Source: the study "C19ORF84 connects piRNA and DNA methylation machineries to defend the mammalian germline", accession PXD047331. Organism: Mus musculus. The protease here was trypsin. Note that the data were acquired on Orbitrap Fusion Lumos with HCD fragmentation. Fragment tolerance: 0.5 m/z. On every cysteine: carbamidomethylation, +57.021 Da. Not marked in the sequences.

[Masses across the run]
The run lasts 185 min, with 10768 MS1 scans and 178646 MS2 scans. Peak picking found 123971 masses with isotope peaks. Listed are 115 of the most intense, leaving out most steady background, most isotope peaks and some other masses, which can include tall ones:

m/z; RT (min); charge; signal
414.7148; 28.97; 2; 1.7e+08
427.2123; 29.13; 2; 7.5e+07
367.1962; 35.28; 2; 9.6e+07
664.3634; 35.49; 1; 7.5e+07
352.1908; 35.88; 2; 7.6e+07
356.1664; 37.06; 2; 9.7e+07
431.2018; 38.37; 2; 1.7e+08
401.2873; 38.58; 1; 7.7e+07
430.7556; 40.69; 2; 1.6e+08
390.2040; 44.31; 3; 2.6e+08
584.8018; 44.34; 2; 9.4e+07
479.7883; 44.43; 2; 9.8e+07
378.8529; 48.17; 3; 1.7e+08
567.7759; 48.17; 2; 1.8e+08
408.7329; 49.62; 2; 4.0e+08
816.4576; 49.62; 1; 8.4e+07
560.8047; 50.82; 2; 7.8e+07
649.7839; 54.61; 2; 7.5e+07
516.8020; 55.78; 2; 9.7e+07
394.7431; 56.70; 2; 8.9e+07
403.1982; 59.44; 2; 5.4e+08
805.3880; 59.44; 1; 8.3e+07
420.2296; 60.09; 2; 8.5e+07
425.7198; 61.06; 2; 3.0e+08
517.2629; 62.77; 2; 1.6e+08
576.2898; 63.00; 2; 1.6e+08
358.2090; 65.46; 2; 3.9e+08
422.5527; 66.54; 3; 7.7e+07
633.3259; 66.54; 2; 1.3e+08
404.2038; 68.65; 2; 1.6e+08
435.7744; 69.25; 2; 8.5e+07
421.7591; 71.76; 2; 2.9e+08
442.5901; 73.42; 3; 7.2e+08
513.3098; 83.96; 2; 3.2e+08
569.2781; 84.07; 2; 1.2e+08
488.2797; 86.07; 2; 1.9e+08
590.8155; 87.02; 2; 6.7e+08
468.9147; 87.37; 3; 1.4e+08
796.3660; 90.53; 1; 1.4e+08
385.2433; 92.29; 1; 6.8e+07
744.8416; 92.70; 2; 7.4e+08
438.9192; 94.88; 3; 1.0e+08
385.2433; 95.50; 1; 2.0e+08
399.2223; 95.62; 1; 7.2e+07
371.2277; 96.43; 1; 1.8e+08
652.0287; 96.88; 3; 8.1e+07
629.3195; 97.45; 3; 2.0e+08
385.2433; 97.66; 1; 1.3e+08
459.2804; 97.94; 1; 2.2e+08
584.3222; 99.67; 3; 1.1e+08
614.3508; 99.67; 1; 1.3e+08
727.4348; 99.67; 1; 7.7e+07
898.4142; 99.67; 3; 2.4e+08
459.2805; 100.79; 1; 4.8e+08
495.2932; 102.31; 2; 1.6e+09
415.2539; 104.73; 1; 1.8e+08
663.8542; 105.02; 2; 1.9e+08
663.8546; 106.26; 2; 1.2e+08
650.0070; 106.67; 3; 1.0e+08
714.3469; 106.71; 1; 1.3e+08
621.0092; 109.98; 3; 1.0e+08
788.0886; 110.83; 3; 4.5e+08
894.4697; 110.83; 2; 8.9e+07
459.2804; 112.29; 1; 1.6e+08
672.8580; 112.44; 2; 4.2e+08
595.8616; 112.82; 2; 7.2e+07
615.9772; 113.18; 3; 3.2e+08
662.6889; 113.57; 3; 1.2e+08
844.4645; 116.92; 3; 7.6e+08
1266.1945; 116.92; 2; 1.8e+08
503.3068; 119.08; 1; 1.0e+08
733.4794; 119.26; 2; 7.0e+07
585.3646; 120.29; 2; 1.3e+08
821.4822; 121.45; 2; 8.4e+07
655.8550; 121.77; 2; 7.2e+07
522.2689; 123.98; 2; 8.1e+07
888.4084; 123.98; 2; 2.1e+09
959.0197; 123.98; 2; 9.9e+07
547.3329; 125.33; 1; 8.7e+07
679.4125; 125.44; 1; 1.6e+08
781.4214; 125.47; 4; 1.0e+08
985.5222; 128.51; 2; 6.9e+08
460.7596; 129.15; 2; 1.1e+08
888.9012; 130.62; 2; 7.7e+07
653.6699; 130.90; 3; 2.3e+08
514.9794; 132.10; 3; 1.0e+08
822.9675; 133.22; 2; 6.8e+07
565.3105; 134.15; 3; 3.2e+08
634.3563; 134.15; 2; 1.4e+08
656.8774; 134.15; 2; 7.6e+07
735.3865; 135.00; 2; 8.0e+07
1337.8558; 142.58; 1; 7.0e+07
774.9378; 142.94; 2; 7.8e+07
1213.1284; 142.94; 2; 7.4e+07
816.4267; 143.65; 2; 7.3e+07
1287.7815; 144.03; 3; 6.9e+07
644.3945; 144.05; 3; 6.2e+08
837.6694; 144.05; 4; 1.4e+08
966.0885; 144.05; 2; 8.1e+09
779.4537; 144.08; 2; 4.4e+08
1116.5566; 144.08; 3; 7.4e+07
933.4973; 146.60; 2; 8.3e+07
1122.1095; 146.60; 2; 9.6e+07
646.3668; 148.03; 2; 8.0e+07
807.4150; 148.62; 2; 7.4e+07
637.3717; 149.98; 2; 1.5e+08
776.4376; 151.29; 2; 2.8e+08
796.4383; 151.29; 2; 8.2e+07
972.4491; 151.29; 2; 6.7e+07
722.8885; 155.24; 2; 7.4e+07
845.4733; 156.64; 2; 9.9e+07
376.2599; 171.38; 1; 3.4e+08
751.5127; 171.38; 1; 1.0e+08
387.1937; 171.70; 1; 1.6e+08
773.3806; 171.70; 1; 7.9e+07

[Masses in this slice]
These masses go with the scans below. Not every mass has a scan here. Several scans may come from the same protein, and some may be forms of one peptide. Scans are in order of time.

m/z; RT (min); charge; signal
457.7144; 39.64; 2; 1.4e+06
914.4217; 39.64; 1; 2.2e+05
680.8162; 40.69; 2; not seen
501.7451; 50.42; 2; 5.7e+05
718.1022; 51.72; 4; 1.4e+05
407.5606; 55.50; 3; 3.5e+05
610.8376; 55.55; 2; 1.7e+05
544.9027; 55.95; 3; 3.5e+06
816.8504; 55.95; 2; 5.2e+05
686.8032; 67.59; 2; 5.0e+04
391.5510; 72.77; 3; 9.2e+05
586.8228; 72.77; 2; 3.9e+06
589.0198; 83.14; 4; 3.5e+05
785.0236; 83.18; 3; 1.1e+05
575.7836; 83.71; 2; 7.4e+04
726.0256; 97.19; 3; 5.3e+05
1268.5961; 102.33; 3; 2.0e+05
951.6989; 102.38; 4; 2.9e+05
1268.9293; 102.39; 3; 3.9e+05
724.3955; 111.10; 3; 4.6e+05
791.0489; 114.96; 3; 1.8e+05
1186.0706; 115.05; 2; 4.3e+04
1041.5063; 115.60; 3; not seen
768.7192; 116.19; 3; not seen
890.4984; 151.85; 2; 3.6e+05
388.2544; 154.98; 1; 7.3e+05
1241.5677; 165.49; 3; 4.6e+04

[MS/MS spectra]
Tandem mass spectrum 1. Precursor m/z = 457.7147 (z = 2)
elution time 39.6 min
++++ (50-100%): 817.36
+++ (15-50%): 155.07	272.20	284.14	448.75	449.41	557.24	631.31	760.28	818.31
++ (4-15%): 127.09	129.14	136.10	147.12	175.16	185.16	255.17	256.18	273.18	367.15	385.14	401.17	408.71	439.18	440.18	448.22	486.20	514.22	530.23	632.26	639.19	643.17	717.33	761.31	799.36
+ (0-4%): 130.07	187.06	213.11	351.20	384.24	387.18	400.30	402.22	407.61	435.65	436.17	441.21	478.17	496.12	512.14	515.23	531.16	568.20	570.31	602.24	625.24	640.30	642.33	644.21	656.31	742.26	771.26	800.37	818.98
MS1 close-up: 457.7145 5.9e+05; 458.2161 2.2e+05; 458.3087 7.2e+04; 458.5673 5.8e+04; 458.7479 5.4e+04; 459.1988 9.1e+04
Assigned peaks: 127.09 [a2], 155.07 [b2], 175.16 [y1], 255.17 [y2-NH3], 256.18 [a3], 272.20 [y2], 284.14 [b3], 367.15 [b4-H2O], 384.24 [y3-NH3], 385.14 [b4], 401.17 [y3], 402.22 [y3 isotope], 448.75 [parent-H2O++], 486.20 [a5], 496.12 [b5-H2O], 512.14 [y4-H2O], 514.22 [b5], 530.23 [y4], 531.16 [y4 isotope], 625.24 [b6-H2O], 631.31 [y5], 632.26 [y5 isotope], 643.17 [b6], 644.21 [b6 isotope], 742.26 [y6-H2O], 760.28 [y6], 761.31 [y6 isotope], 799.36 [y7-H2O], 817.36 [y7], 818.31 [y7 isotope]
First choice: PGETEEPR
P(correct): 99%
Not ruled out: -
From: E3 ubiquitin-protein ligase ZFP91 (Zfp91, Q62511)

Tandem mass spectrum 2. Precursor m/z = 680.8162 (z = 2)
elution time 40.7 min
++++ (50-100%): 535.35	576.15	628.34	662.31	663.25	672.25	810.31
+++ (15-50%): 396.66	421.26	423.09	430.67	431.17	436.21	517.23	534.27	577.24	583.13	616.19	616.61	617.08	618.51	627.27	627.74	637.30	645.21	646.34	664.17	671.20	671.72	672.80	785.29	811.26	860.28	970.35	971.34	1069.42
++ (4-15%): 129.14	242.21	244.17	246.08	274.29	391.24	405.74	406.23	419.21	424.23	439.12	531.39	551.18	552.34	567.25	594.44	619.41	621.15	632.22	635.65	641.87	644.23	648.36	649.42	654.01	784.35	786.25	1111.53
Assigned peaks: 391.24 [b3], 405.74 [y7++], 534.27 [b4-NH3], 535.35 [y9++], 551.18 [b4], 576.15 [y5], 577.24 [y5 isotope], 616.61 [y10++], 648.36 [b5], 672.25 [parent-H2O++], 785.29 [b6], 810.31 [y7], 811.26 [y7 isotope], 970.35 [y8], 971.34 [y8 isotope], 1069.42 [y9], 1111.53 [b9-H2O]
First choice: KYVCPHPSCGR
P(correct): 99%
Not ruled out: -
From: E3 ubiquitin-protein ligase ZFP91 (Zfp91, Q62511)

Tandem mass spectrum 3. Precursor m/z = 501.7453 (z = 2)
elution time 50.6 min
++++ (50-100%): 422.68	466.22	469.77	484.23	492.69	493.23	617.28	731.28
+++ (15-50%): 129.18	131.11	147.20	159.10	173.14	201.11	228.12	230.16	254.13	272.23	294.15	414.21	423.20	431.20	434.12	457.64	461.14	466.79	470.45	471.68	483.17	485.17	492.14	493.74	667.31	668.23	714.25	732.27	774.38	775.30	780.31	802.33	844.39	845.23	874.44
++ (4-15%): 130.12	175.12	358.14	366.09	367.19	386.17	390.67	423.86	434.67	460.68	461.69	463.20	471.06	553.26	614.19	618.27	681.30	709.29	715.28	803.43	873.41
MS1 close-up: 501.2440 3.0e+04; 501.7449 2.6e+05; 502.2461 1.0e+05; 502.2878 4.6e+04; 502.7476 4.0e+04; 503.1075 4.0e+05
Assigned peaks: 129.18 [y1-H2O], 131.11 [a2], 147.20 [y1], 254.13 [b3-H2O], 272.23 [b3], 294.15 [y2], 386.17 [b4], 414.21 [y3-NH3], 422.68 [y6++], 431.20 [y3], 466.22 [y7++], 492.69 [parent-H2O++], 617.28 [y4], 618.27 [y4 isotope], 681.30 [a6], 709.29 [b6], 731.28 [y5], 732.27 [y5 isotope], 844.39 [y6], 845.23 [y6 isotope]
First choice: ASLNWHM[Oxidation]K
P(correct): 99%
Not ruled out: -
From: E3 ubiquitin-protein ligase ZFP91 (Zfp91, Q62511) (or a close relative)

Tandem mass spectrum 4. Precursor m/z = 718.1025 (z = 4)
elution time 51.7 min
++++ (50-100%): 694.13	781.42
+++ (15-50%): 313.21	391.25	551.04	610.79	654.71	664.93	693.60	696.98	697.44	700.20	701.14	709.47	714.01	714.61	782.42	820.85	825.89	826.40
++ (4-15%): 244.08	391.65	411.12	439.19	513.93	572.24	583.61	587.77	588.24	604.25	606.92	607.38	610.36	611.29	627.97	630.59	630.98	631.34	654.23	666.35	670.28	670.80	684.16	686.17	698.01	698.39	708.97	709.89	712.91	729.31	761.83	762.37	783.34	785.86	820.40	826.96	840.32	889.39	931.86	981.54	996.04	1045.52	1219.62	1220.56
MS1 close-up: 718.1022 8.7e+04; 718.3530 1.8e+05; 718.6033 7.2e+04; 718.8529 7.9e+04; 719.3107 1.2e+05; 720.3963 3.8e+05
Assigned peaks: 244.08 [b2], 313.21 [b3-H3PO4], 391.25 [y8++], 411.12 [b3], 551.04 [b15+++ or b16-H3PO4+++], 587.77 [b10++], 610.36 [y13++], 664.93 [b12++], 666.35 [y7-H2O], 693.60 [parent-H3PO4++++], 697.44 [b20+++], 712.91 [b14-H3PO4++], 714.01 [parent-H2O++++], 761.83 [b14++ or b22+++], 781.42 [y8], 782.42 [y8 isotope], 820.40 [y17++ or y25+++], 825.89 [b15++ or b16-H3PO4++], 931.86 [b19-H3PO4++], 996.04 [b20-H3PO4++], 1219.62 [y13], 1220.56 [y13 isotope]
First choice: RSS[Phospho]PSNRPPDGPGHQPAAAKPPSPAQGK
P(correct): 75%
Not ruled out: RS[Phospho]SPSNRPPDGPGHQPAAAKPPSPAQGK, 10%
Too few site-determining ions to place the modification firmly.
From: E3 ubiquitin-protein ligase ZFP91 (Zfp91, Q62511)

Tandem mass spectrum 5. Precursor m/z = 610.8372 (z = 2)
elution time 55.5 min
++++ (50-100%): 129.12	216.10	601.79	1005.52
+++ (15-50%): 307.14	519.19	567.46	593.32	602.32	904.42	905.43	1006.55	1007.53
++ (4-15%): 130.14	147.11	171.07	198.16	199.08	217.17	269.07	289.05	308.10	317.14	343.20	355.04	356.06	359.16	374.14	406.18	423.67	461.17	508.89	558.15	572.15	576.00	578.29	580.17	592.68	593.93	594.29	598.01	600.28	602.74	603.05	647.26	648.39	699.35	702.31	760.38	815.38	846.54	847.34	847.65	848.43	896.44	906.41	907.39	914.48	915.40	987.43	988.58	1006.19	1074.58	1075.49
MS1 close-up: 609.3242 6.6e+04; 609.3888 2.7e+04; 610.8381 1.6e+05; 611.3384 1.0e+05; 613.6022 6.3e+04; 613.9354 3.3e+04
Assigned peaks: 129.12 [y1-H2O], 147.11 [y1], 198.16 [b2-H2O], 216.10 [b2], 307.14 [y2], 317.14 [b3], 374.14 [b4], 406.18 [y3], 461.17 [b5], 519.19 [y4], 567.46 [y10++], 601.79 [parent-H2O++], 647.26 [y5], 702.31 [b7], 760.38 [y6], 815.38 [b8], 847.34 [y7], 896.44 [b9-H2O], 904.42 [y8], 905.43 [y8 isotope], 914.48 [b9], 915.40 [b9 isotope], 987.43 [y9-H2O], 1005.52 [y9], 1074.58 [b10], 1075.49 [b10 isotope]
First choice: SKTGSLQLVCK
P(correct): 99%
Not ruled out: -
From: E3 ubiquitin-protein ligase ZFP91 (Zfp91, Q62511)

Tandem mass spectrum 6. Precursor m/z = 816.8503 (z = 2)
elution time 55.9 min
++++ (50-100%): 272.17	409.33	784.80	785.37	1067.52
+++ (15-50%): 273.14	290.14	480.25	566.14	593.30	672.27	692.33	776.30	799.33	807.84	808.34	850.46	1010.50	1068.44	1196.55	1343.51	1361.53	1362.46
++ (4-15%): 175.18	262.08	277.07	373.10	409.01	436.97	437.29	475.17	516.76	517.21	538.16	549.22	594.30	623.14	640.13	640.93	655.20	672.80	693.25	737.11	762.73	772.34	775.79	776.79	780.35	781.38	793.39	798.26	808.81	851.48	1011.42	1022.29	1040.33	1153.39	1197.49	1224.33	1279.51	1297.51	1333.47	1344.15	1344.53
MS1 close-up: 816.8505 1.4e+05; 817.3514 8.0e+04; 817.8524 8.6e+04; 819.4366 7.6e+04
Assigned peaks: 175.18 [y1], 262.08 [a2], 272.17 [y2], 290.14 [b2], 409.01 [a3], 409.33 [y3], 436.97 [b3], 480.25 [y4], 538.16 [a4], 566.14 [b4], 593.30 [y5], 594.30 [y5 isotope], 623.14 [b5], 672.27 [y12++], 692.33 [y6], 693.25 [y6 isotope], 737.11 [y13++], 793.39 [y7], 807.84 [parent-H2O++], 850.46 [y8], 851.48 [y8 isotope], 1010.50 [y9], 1011.42 [y9 isotope], 1022.29 [b9-H2O], 1040.33 [b9], 1067.52 [y10], 1068.44 [y10 isotope], 1153.39 [b10], 1196.55 [y11], 1197.49 [y11 isotope], 1224.33 [b11], 1333.47 [a12], 1343.51 [y12 or b12-H2O], 1361.53 [b12], 1362.46 [b12 isotope]
First choice: CEM[Oxidation]EGCGTVLAHPR
P(correct): 99%
Not ruled out: -
From: E3 ubiquitin-protein ligase ZFP91 (Zfp91, Q62511)

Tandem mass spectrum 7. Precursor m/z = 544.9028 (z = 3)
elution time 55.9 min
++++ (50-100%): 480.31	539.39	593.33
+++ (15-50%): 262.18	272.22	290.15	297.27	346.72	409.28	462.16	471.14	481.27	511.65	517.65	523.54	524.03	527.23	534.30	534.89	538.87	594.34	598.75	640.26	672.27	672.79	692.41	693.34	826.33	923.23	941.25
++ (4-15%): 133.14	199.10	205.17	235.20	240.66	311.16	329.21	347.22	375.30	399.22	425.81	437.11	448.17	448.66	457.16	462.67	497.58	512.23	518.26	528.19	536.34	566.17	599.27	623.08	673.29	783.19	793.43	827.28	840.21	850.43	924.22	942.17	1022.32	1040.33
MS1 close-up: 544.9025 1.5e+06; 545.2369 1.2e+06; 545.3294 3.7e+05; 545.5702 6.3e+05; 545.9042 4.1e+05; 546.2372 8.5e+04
Same neutral mass as scan 6, at another charge and at about the same time. Shared peaks include scan 6's y2, y3, y4, y5, y6, y7, y8 and y12++.
Assigned peaks: 133.14 [a1], 205.17 [y3++], 240.66 [y4++], 262.18 [a2], 272.22 [y2], 290.15 [b2], 297.27 [y5++], 346.72 [y6++], 409.28 [y3], 425.81 [y8++], 437.11 [b3], 471.14 [b8++], 480.31 [y4], 481.27 [y4 isotope], 534.30 [y10++], 566.17 [b4], 593.33 [y5], 594.34 [y5 isotope], 598.75 [y11++], 672.27 [y12++], 692.41 [y6], 693.34 [y6 isotope], 783.19 [b6], 793.43 [y7], 840.21 [b7], 850.43 [y8], 941.25 [b8], 942.17 [b8 isotope], 1022.32 [b9-H2O], 1040.33 [b9]
First choice: CEM[Oxidation]EGCGTVLAHPR
P(correct): 99%
Not ruled out: -
From: E3 ubiquitin-protein ligase ZFP91 (Zfp91, Q62511)

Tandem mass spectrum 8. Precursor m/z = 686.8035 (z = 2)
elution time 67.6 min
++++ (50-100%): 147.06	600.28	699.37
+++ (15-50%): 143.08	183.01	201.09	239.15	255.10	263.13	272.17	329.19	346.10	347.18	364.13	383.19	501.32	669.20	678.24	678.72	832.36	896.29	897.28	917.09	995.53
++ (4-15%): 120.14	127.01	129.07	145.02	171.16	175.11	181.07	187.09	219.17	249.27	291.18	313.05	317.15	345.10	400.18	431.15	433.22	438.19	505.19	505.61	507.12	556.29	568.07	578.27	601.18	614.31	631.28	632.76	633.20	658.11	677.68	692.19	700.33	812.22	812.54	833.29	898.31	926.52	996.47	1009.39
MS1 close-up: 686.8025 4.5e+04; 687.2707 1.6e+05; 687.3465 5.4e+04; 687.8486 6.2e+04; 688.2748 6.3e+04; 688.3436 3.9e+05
Assigned peaks: 175.11 [y1], 263.13 [b2], 272.17 [y2-NH3], 346.10 [b3-H2O], 364.13 [b3], 505.19 [y9++], 507.12 [y4], 578.27 [y5], 677.68 [parent-H2O++], 692.19 [y6], 896.29 [y8], 897.28 [y8 isotope], 995.53 [b9-H2O], 996.47 [b9-H2O isotope], 1009.39 [y9]
First choice: FDTIGM[Oxidation]NAM[Oxidation]ANR
P(correct): 99%
Not ruled out: -
From: CCAAT/enhancer-binding protein zeta (Cebpz, P53569)

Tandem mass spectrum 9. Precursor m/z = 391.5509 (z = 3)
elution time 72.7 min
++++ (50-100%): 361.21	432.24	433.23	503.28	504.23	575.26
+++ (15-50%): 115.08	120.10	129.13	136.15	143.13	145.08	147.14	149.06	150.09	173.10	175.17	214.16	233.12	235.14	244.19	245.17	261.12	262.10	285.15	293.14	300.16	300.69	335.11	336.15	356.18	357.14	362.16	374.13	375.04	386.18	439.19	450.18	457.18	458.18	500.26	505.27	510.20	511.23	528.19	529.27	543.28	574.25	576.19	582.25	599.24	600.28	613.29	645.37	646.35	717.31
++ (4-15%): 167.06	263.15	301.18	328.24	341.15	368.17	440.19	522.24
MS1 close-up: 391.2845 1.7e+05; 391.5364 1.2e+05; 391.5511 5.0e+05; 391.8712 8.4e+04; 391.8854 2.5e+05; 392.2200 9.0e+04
Assigned peaks: 145.08 [a2], 173.10 [b2], 175.17 [y1], 244.19 [b3], 300.16 [b8++], 361.21 [y3], 368.17 [b5-H2O], 386.18 [b5], 432.24 [y4], 439.19 [b6-H2O], 457.18 [b6], 503.28 [y5], 528.19 [b7], 574.25 [y6], 599.24 [b8], 645.37 [y7]
First choice: TAAAAAAAAAAVSR
P(correct): 99%
Not ruled out: -
From: E3 ubiquitin-protein ligase ZFP91 (Zfp91, Q62511)

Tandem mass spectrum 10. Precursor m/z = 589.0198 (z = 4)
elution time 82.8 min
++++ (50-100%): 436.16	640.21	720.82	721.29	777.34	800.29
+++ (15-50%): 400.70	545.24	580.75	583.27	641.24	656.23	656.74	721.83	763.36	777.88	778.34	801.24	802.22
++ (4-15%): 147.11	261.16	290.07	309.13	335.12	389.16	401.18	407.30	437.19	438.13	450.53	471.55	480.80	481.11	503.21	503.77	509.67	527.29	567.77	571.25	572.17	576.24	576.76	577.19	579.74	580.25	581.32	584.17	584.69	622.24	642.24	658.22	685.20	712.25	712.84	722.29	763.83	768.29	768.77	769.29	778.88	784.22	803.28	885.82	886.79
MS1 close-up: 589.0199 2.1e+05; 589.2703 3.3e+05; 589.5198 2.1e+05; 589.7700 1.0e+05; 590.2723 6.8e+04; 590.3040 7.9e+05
Assigned peaks: 261.16 [b2], 335.12 [y2], 407.30 [b7++], 436.16 [y3], 437.19 [y3 isotope], 481.11 [b4-H2O or b12+++], 576.24 [b10++], 583.27 [y4], 584.17 [y4 isotope], 584.69 [parent-H2O++++], 622.24 [y5-H2O], 640.21 [y5], 641.24 [y5 isotope], 656.23 [b11++], 685.20 [b6], 720.82 [b12++], 777.34 [b13++], 800.29 [y6], 801.24 [y6 isotope], 885.82 [b15++]
First choice: M[Oxidation]IHTGEKPLQCEICGFTCR
P(correct): 99%
Not ruled out: -
From: E3 ubiquitin-protein ligase ZFP91 (Zfp91, Q62511)

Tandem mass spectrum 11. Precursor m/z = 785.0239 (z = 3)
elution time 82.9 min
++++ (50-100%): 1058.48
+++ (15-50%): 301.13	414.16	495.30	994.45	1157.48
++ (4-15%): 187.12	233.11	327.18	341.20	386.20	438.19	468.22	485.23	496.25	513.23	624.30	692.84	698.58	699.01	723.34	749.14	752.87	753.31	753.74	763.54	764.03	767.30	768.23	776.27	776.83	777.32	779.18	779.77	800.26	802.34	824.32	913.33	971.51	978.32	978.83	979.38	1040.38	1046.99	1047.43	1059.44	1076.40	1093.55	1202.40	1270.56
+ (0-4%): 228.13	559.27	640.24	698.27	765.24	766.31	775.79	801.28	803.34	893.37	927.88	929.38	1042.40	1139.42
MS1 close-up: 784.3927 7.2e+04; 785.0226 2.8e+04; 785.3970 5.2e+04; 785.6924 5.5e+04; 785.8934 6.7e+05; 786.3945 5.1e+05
Assigned peaks: 233.11 [a2], 640.24 [y5], 779.18 [parent-H2O+++], 800.26 [y6], 801.28 [y6 isotope], 893.37 [b8-NH3], 913.33 [y7], 927.88 [y15++], 1042.40 [y8], 1046.99 [y17++], 1202.40 [y9]
First choice: M[Oxidation]IHTGEKPLQCEICGFTCR
P(correct): 90%
Not ruled out: -
From: E3 ubiquitin-protein ligase ZFP91 (Zfp91, Q62511)

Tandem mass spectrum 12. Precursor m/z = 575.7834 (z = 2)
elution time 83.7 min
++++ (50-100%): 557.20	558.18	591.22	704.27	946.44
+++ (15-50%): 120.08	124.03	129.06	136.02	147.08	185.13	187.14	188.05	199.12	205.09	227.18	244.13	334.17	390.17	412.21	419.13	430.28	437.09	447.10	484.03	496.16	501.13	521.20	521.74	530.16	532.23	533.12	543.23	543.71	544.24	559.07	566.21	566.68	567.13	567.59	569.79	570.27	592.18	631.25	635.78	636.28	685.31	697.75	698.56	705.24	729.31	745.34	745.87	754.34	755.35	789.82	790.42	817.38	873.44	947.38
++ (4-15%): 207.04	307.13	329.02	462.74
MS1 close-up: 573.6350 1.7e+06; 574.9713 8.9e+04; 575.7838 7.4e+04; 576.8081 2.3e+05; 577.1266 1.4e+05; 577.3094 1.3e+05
Assigned peaks: 129.06 [y1-H2O], 147.08 [y1], 205.09 [b2], 307.13 [y2], 334.17 [b3], 419.13 [a4], 447.10 [b4], 532.23 [a5], 566.68 [parent-H2O++], 591.22 [y5], 592.18 [y5 isotope], 704.27 [y6], 705.24 [y6 isotope], 817.38 [y7], 946.44 [y8], 947.38 [y8 isotope]
First choice: GM[Oxidation]EILGNLCK
P(correct): 99%
Not ruled out: -
From: AT-rich interactive domain-containing protein 2 (Arid2, E9Q7E2)

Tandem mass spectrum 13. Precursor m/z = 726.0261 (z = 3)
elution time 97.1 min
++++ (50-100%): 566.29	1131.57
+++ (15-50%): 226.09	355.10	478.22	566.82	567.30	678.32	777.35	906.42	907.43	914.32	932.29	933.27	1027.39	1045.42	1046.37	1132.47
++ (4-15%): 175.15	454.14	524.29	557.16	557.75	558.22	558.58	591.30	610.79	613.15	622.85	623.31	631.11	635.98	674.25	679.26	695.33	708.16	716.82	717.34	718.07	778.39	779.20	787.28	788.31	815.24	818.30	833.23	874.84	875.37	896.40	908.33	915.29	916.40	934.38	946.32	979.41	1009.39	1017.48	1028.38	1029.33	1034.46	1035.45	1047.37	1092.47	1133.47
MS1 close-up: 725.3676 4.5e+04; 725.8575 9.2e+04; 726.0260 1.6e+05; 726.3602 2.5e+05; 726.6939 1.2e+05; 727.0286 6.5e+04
Assigned peaks: 175.15 [y1], 478.22 [y4], 557.75 [y10-NH3++ or y10-H2O++], 566.29 [y10++], 591.30 [y5], 613.15 [b5-H2O], 623.31 [y11++], 631.11 [b5], 635.98 [b11++], 678.32 [y6], 679.26 [y6 isotope], 777.35 [y7], 778.39 [y7 isotope], 815.24 [b7-H2O], 833.23 [b7], 906.42 [y8], 907.43 [y8 isotope], 914.32 [b8-H2O], 932.29 [b8], 933.27 [b8 isotope], 1017.48 [y9-NH3], 1027.39 [b9-H2O], 1028.38 [b9-H2O isotope], 1034.46 [y9], 1045.42 [b9], 1046.37 [b9 isotope], 1131.57 [y10], 1132.47 [y10 isotope]
First choice: EEKEDDSVLPQEVSITTTR
P(correct): 99%
Not ruled out: -
From: E3 ubiquitin-protein ligase ZFP91 (Zfp91, Q62511)

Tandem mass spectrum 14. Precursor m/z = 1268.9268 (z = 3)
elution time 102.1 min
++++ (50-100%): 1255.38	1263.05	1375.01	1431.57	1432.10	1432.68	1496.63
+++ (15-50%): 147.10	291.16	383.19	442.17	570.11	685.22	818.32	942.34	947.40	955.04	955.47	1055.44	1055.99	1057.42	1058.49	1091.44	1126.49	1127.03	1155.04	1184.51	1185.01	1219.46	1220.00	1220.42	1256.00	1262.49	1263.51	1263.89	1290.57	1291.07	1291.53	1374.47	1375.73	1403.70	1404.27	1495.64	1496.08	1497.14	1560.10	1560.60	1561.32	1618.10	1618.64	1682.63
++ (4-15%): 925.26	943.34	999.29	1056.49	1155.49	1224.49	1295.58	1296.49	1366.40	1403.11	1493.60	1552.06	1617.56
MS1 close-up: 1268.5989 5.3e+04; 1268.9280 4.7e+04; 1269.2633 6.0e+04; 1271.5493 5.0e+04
Assigned peaks: 442.17 [b4], 570.11 [b5], 685.22 [b6], 818.32 [y8], 925.26 [b8-NH3], 942.34 [b8], 943.34 [b8 isotope], 947.40 [y20++ or b20-H2O++], 955.04 [y32+++], 999.29 [b9], 1055.99 [y22++], 1057.42 [y11], 1058.49 [y11 isotope], 1091.44 [y23++], 1127.03 [y24++], 1155.04 [b23++], 1184.51 [y25++], 1220.00 [y26++], 1224.49 [b12], 1255.38 [y27++], 1291.07 [y28++], 1295.58 [b13], 1366.40 [b14 or y30-NH3++], 1375.01 [y30++], 1403.11 [y31++], 1432.10 [y32++], 1493.60 [b32++], 1495.64 [y17], 1496.63 [y33++], 1560.60 [y34++], 1618.10 [y35++]
First choice: SPEQQDQEGGPAAAADAASEELRPGAAAAPAAPAETASSR isolated at M+1
P(correct): 90%
Not ruled out: -
From: E3 ubiquitin-protein ligase ZFP91 (Zfp91, Q62511)

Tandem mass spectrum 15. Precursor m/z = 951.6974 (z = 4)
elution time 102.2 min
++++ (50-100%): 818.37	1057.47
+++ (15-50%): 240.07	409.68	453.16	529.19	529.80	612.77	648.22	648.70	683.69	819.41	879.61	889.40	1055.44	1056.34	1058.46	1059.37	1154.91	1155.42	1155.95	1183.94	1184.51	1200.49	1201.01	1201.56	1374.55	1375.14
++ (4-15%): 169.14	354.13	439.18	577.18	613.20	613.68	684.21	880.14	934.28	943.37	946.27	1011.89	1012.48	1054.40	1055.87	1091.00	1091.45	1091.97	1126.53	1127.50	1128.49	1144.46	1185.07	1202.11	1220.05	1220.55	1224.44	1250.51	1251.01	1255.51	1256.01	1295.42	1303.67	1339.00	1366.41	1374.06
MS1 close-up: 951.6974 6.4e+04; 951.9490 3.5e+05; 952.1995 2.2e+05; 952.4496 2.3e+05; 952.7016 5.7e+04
Assigned peaks: 409.68 [y8++], 529.19 [y11++], 818.37 [y8], 819.41 [y8 isotope], 889.40 [y9], 943.37 [y10-NH3], 1055.44 [y22++], 1056.34 [b10], 1057.47 [y11], 1058.46 [y11 isotope], 1091.45 [y23++], 1126.53 [y24++], 1155.42 [b23++], 1183.94 [y25++], 1220.05 [y26++], 1224.44 [b12], 1255.51 [y27++], 1295.42 [b13], 1339.00 [b28++], 1366.41 [b14], 1374.06 [b29++], 1375.14 [y30++]
First choice: SPEQQDQEGGPAAAADAASEELRPGAAAAPAAPAETASSR
P(correct): 90%
Not ruled out: -
From: E3 ubiquitin-protein ligase ZFP91 (Zfp91, Q62511)

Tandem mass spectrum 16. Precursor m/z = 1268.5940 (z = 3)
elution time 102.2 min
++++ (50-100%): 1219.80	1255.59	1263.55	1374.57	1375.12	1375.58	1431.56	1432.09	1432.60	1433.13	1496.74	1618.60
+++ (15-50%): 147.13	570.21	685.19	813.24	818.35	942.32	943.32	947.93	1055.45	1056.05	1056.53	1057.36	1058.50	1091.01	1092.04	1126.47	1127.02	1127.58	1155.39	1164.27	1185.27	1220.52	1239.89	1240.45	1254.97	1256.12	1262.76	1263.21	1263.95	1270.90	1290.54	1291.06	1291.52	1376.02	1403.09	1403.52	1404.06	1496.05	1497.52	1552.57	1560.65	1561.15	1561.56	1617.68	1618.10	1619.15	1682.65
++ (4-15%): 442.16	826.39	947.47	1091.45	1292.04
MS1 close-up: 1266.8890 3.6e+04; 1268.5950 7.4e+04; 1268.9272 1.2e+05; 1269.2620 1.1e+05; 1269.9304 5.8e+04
The same neutral mass as scan 15, in a different charge state and at about the same time. Recurring here: that scan's y8, y11, y22++, y23++, y24++, y26++, y27++ and y30++.
Assigned peaks: 442.16 [b4], 570.21 [b5], 685.19 [b6], 813.24 [b7], 818.35 [y8], 826.39 [y18++], 942.32 [b8], 947.93 [y20++], 1055.45 [y22++], 1056.53 [b10], 1057.36 [y11], 1058.50 [y11 isotope], 1091.01 [y23++], 1127.02 [y24++], 1155.39 [b23++], 1164.27 [y37+++], 1219.80 [y26++], 1239.89 [y39+++], 1255.59 [y27++], 1262.76 [parent-H2O+++], 1291.06 [y28++], 1375.12 [y30++], 1403.52 [y31++], 1432.09 [y32++], 1496.05 [y33++ or y17], 1552.57 [b16], 1560.65 [y34++], 1618.10 [y35++]
First choice: SPEQQDQEGGPAAAADAASEELRPGAAAAPAAPAETASSR
P(correct): 90%
Not ruled out: -
From: E3 ubiquitin-protein ligase ZFP91 (Zfp91, Q62511)

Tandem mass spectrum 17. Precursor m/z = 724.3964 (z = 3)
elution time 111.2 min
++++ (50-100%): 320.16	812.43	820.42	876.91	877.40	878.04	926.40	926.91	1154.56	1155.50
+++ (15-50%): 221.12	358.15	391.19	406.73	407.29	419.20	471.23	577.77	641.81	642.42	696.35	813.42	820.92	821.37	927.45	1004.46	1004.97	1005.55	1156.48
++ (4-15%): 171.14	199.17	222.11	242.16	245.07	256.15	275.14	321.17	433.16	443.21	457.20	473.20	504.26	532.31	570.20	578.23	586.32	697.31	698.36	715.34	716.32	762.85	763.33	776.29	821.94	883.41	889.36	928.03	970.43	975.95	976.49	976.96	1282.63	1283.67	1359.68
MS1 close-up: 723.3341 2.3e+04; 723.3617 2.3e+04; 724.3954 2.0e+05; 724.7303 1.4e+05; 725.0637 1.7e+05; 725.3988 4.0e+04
Assigned peaks: 221.12 [b2], 256.15 [y2-H2O], 320.16 [b3], 358.15 [y6++], 391.19 [a4], 406.73 [y7++], 419.20 [b4], 473.20 [y4], 504.26 [a5], 532.31 [b5], 577.77 [y11++], 586.32 [y5], 641.81 [y12++], 698.36 [y13++ or y6-NH3], 715.34 [y6], 762.85 [y14++], 776.29 [b7], 812.43 [y7], 813.42 [y7 isotope], 820.42 [y15++], 876.91 [y16++], 883.41 [y8], 889.36 [b8], 926.91 [y17++], 970.43 [y9], 975.95 [y18++], 1004.97 [y19++], 1154.56 [y11], 1155.50 [y11 isotope], 1282.63 [y12], 1283.67 [y12 isotope], 1359.68 [b13]
First choice: YGVVLDEIKPSSAPELQAVR
P(correct): 99%
Not ruled out: -
From: Coatomer subunit epsilon (Cope, O89079)

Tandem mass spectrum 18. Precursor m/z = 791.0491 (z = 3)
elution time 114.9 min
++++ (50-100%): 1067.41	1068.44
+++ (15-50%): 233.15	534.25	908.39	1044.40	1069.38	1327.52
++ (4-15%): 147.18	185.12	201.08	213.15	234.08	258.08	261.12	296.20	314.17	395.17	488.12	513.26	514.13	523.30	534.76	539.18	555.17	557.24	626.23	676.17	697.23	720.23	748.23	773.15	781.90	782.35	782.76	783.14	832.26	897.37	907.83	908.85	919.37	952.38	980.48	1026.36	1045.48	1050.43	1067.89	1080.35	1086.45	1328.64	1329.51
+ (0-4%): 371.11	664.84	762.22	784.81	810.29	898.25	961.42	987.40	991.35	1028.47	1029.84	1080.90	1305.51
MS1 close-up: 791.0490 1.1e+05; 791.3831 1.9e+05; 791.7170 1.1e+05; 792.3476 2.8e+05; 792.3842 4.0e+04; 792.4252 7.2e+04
Assigned peaks: 185.12 [a2], 213.15 [b2], 296.20 [b3-H2O], 314.17 [b3], 395.17 [b4-H2O], 534.25 [y10++], 539.18 [b6-H2O], 555.17 [y5], 557.24 [b6], 626.23 [y6], 697.23 [y7], 782.35 [b9], 810.29 [y8], 897.37 [b10], 908.39 [y17++], 952.38 [y9-H2O], 1026.36 [b11-H2O], 1044.40 [b11], 1045.48 [b11 isotope], 1050.43 [y10-NH3], 1067.41 [y10], 1327.52 [y12], 1328.64 [y12 isotope]
First choice: IVTVGSPAGDM[Oxidation]PYPCLAAYGTSK
P(correct): 99%
Not ruled out: -
From: 11-beta-hydroxysteroid dehydrogenase type 2 (Hsd11b2, P51661)

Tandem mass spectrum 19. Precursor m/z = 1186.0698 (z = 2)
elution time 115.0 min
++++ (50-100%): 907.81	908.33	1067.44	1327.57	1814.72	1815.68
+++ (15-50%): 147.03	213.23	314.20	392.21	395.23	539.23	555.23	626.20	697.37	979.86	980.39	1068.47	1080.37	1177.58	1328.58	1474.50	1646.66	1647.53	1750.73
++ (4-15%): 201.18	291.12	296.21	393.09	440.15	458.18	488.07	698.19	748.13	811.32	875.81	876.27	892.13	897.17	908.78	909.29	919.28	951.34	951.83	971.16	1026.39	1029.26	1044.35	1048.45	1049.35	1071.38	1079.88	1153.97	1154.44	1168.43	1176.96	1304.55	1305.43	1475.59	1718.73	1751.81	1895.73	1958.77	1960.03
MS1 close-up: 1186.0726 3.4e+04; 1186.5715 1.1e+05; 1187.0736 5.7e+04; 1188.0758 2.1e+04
Same neutral mass as scan 18, in a different charge state and at about the same time. Recurring here: that scan's b2, b3, b11, y5, y6, y10 and y12.
Assigned peaks: 147.03 [y1], 213.23 [b2], 296.21 [b3-H2O], 314.20 [b3], 392.21 [y4], 395.23 [b4-H2O], 539.23 [b6-H2O], 555.23 [y5], 626.20 [y6], 697.37 [y7 or a8], 907.81 [y17++], 951.34 [y18++], 980.39 [y19++], 1026.39 [b11-H2O], 1044.35 [b11], 1067.44 [y10], 1068.47 [y10 isotope], 1079.88 [y21++], 1176.96 [parent-H2O++], 1304.55 [b13], 1305.43 [b13 isotope], 1327.57 [y12], 1328.58 [y12 isotope], 1474.50 [y13], 1475.59 [y13 isotope], 1646.66 [y15], 1647.53 [y15 isotope], 1814.72 [y17], 1815.68 [y17 isotope], 1958.77 [y19]
First choice: IVTVGSPAGDM[Oxidation]PYPCLAAYGTSK
P(correct): 99%
Not ruled out: -
From: 11-beta-hydroxysteroid dehydrogenase type 2 (Hsd11b2, P51661)

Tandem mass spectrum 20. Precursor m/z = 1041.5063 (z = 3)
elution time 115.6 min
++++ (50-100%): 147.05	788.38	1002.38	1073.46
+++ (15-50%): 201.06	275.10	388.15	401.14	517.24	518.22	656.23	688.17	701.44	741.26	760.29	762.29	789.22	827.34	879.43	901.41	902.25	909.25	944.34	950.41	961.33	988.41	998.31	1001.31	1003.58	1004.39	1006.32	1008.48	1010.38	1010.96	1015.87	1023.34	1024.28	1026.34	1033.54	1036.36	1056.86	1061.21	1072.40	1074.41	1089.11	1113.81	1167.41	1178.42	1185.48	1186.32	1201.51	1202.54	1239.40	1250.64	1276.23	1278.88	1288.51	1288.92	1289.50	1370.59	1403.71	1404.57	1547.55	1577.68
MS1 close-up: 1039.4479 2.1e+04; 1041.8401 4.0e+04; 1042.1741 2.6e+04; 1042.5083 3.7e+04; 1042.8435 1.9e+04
Assigned peaks: 147.05 [y1], 275.10 [y2], 388.15 [y3], 517.24 [y4], 701.44 [y6], 741.26 [b7-H2O], 788.38 [y7], 789.22 [y7 isotope], 901.41 [y8], 902.25 [y8 isotope], 944.34 [b9], 961.33 [b18++], 1002.38 [y9], 1026.34 [y19++], 1061.21 [b20++], 1072.40 [b10], 1073.46 [y10], 1074.41 [y10 isotope], 1201.51 [y11], 1202.54 [b23-H2O++], 1288.51 [y12]
First choice: LPSSSTWGQQSNTATCQSQATLSLAEIQK
P(correct): 99%
Not ruled out: -
From: GRB10-interacting GYF protein 2 (Gigyf2, Q6Y7W8)

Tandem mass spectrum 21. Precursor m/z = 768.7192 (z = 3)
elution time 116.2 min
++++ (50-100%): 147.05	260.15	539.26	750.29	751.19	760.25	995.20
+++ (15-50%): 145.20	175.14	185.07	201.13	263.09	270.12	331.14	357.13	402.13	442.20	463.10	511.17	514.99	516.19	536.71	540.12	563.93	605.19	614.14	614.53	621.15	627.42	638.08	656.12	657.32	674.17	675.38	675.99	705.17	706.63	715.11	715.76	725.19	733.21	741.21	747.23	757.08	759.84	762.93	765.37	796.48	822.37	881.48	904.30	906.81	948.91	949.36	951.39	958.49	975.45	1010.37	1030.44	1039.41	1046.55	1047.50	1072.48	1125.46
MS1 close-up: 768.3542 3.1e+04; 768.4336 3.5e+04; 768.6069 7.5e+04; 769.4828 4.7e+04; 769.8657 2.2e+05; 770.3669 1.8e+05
Assigned peaks: 147.05 [y1], 260.15 [y2], 762.93 [parent-H2O+++], 822.37 [b8], 951.39 [b9], 958.49 [y8-NH3], 975.45 [y8], 1046.55 [y9], 1047.50 [y9 isotope]
First choice: TLHQGDGLECM[Oxidation]AM[Oxidation]TIQILLK
P(correct): 90%
Not ruled out: -
From: Coatomer subunit epsilon (Cope, O89079)

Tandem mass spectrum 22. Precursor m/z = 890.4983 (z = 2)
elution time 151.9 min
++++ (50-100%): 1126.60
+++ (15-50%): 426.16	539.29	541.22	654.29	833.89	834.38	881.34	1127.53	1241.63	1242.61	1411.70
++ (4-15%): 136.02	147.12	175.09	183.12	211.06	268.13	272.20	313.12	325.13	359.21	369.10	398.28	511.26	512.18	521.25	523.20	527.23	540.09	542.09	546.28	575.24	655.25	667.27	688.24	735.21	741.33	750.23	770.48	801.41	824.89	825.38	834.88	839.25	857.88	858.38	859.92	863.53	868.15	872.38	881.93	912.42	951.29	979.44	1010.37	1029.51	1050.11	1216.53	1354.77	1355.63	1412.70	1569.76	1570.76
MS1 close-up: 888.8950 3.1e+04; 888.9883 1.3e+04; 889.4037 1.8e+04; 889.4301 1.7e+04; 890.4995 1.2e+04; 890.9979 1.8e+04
Assigned peaks: 175.09 [y1], 183.12 [a2], 211.06 [b2], 268.13 [b3], 359.21 [y3], 369.10 [b4], 398.28 [a5], 426.16 [b5], 511.26 [a6], 521.25 [b6-H2O], 539.29 [b6], 575.24 [y5], 654.29 [b7], 655.25 [b7 isotope], 688.24 [y6], 801.41 [y7], 824.89 [y16-H2O++], 833.89 [y16++], 881.34 [parent-H2O++], 979.44 [b10], 1029.51 [y9], 1126.60 [y10], 1127.53 [y10 isotope], 1241.63 [y11], 1242.61 [y11 isotope], 1354.77 [y12], 1355.63 [y12 isotope], 1411.70 [y13], 1412.70 [y13 isotope], 1569.76 [y15], 1570.76 [y15 isotope]
First choice: LPGTGIDPEVLLSEAIR
P(correct): 99%
Not ruled out: -
From: Protein O-mannosyl-transferase TMEM260 (Tmem260, Q8BMD6)

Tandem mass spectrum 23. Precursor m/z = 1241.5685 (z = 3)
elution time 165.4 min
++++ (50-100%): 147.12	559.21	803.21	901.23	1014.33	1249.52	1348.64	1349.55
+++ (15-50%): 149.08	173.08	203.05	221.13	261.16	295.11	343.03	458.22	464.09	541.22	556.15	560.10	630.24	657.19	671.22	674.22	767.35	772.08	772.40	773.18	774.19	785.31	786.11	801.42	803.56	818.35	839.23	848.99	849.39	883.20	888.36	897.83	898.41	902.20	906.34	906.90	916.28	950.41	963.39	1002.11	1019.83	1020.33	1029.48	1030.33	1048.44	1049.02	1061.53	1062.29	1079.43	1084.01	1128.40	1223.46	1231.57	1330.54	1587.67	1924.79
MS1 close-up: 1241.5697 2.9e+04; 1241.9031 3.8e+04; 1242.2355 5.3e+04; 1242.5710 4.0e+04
Assigned peaks: 173.08 [y2], 261.16 [b2], 458.22 [y5-H3PO4], 556.15 [y5], 559.21 [y6-H3PO4], 560.10 [y6-H3PO4 isotope], 630.24 [b7-H2O], 657.19 [y6], 674.22 [y7-H3PO4], 772.40 [y7], 803.21 [y8-H3PO4], 848.99 [b18++], 849.39 [b10], 883.20 [y8-H2O], 897.83 [b19-H2O++ or b19-NH3++], 901.23 [y8], 902.20 [y8 isotope], 906.90 [b19++], 916.28 [y9-H3PO4], 950.41 [b11], 963.39 [b20++], 1014.33 [y9], 1019.83 [b21++], 1029.48 [y10-H3PO4], 1030.33 [y10-H3PO4 isotope], 1048.44 [b22++ or y20-H2O++], 1061.53 [b12-H2O], 1079.43 [b12], 1084.01 [b23++], 1231.57 [b14-H2O], 1249.52 [b14 or b26++], 1330.54 [b15-H2O], 1348.64 [b15], 1349.55 [b15 isotope], 1587.67 [y16-H3PO4], 1924.79 [b20]
First choice: IFVGSGSSGGTEGLVM[Oxidation]NSDILGATTEVLIEDTDS[Phospho]TGP
P(correct): 65%
Not ruled out: IFVGSGSSGGTEGLVM[Oxidation]NSDILGATTEVLIEDTDST[Phospho]GP, 15%
Too few site-determining ions to place the modification firmly.
From: E3 ubiquitin-protein ligase ZFP91 (Zfp91, Q62511), if the peptide is right

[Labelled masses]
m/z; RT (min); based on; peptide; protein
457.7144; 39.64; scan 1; PGETEEPR; Zfp91
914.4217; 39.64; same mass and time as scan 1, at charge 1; PGETEEPR; Zfp91
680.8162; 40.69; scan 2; KYVCPHPSCGR; Zfp91
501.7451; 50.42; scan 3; ASLNWHM[Oxidation]K; Zfp91 (or a close relative)
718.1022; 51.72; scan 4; RSS[Phospho]PSNRPPDGPGHQPAAAKPPSPAQGK (site uncertain); Zfp91
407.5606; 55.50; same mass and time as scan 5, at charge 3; SKTGSLQLVCK; Zfp91
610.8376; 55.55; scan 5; SKTGSLQLVCK; Zfp91
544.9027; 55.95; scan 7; CEM[Oxidation]EGCGTVLAHPR; Zfp91
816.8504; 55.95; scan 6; CEM[Oxidation]EGCGTVLAHPR; Zfp91
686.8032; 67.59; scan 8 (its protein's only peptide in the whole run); FDTIGM[Oxidation]NAM[Oxidation]ANR; Cebpz (rests on one peptide)
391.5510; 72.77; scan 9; TAAAAAAAAAAVSR; Zfp91
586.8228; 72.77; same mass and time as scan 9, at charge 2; TAAAAAAAAAAVSR; Zfp91
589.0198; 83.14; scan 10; M[Oxidation]IHTGEKPLQCEICGFTCR; Zfp91
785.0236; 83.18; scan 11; M[Oxidation]IHTGEKPLQCEICGFTCR; Zfp91
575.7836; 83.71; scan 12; GM[Oxidation]EILGNLCK; Arid2
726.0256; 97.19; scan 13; EEKEDDSVLPQEVSITTTR; Zfp91
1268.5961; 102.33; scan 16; SPEQQDQEGGPAAAADAASEELRPGAAAAPAAPAETASSR; Zfp91
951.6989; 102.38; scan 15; SPEQQDQEGGPAAAADAASEELRPGAAAAPAAPAETASSR; Zfp91
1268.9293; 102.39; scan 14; SPEQQDQEGGPAAAADAASEELRPGAAAAPAAPAETASSR isolated at M+1; Zfp91
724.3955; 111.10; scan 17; YGVVLDEIKPSSAPELQAVR; Cope
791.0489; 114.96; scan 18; IVTVGSPAGDM[Oxidation]PYPCLAAYGTSK; Hsd11b2
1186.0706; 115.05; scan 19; IVTVGSPAGDM[Oxidation]PYPCLAAYGTSK; Hsd11b2
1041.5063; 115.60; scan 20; LPSSSTWGQQSNTATCQSQATLSLAEIQK; Gigyf2
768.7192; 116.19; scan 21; TLHQGDGLECM[Oxidation]AM[Oxidation]TIQILLK; Cope
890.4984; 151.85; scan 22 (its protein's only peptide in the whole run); LPGTGIDPEVLLSEAIR; Tmem260 (rests on one peptide)
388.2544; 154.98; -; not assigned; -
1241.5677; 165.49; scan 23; IFVGSGSSGGTEGLVM[Oxidation]NSDILGATTEVLIEDTDS[Phospho]TGP (uncertain); Zfp91, if the peptide is right

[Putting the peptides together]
- Scans 1, 2, 3, 4, 5, 6, 7, 9, 10, 11, 13, 14, 15 and 16: 10 peptides of E3 ubiquitin-protein ligase ZFP91 (Zfp91, Q62511). These scans cover residues 2-49, 60-73, 84-111, 130-148, 175-185, 315-328, 343-353, 394-412 and 415-422 of its 572 residues. 1 of the peptides could also come from a close relative. Scan 23 may belong here too.
- Scans 17 and 21: 2 peptides of Coatomer subunit epsilon (Cope, O89079). These scans cover residues 66-85 and 139-158 of its 308 residues.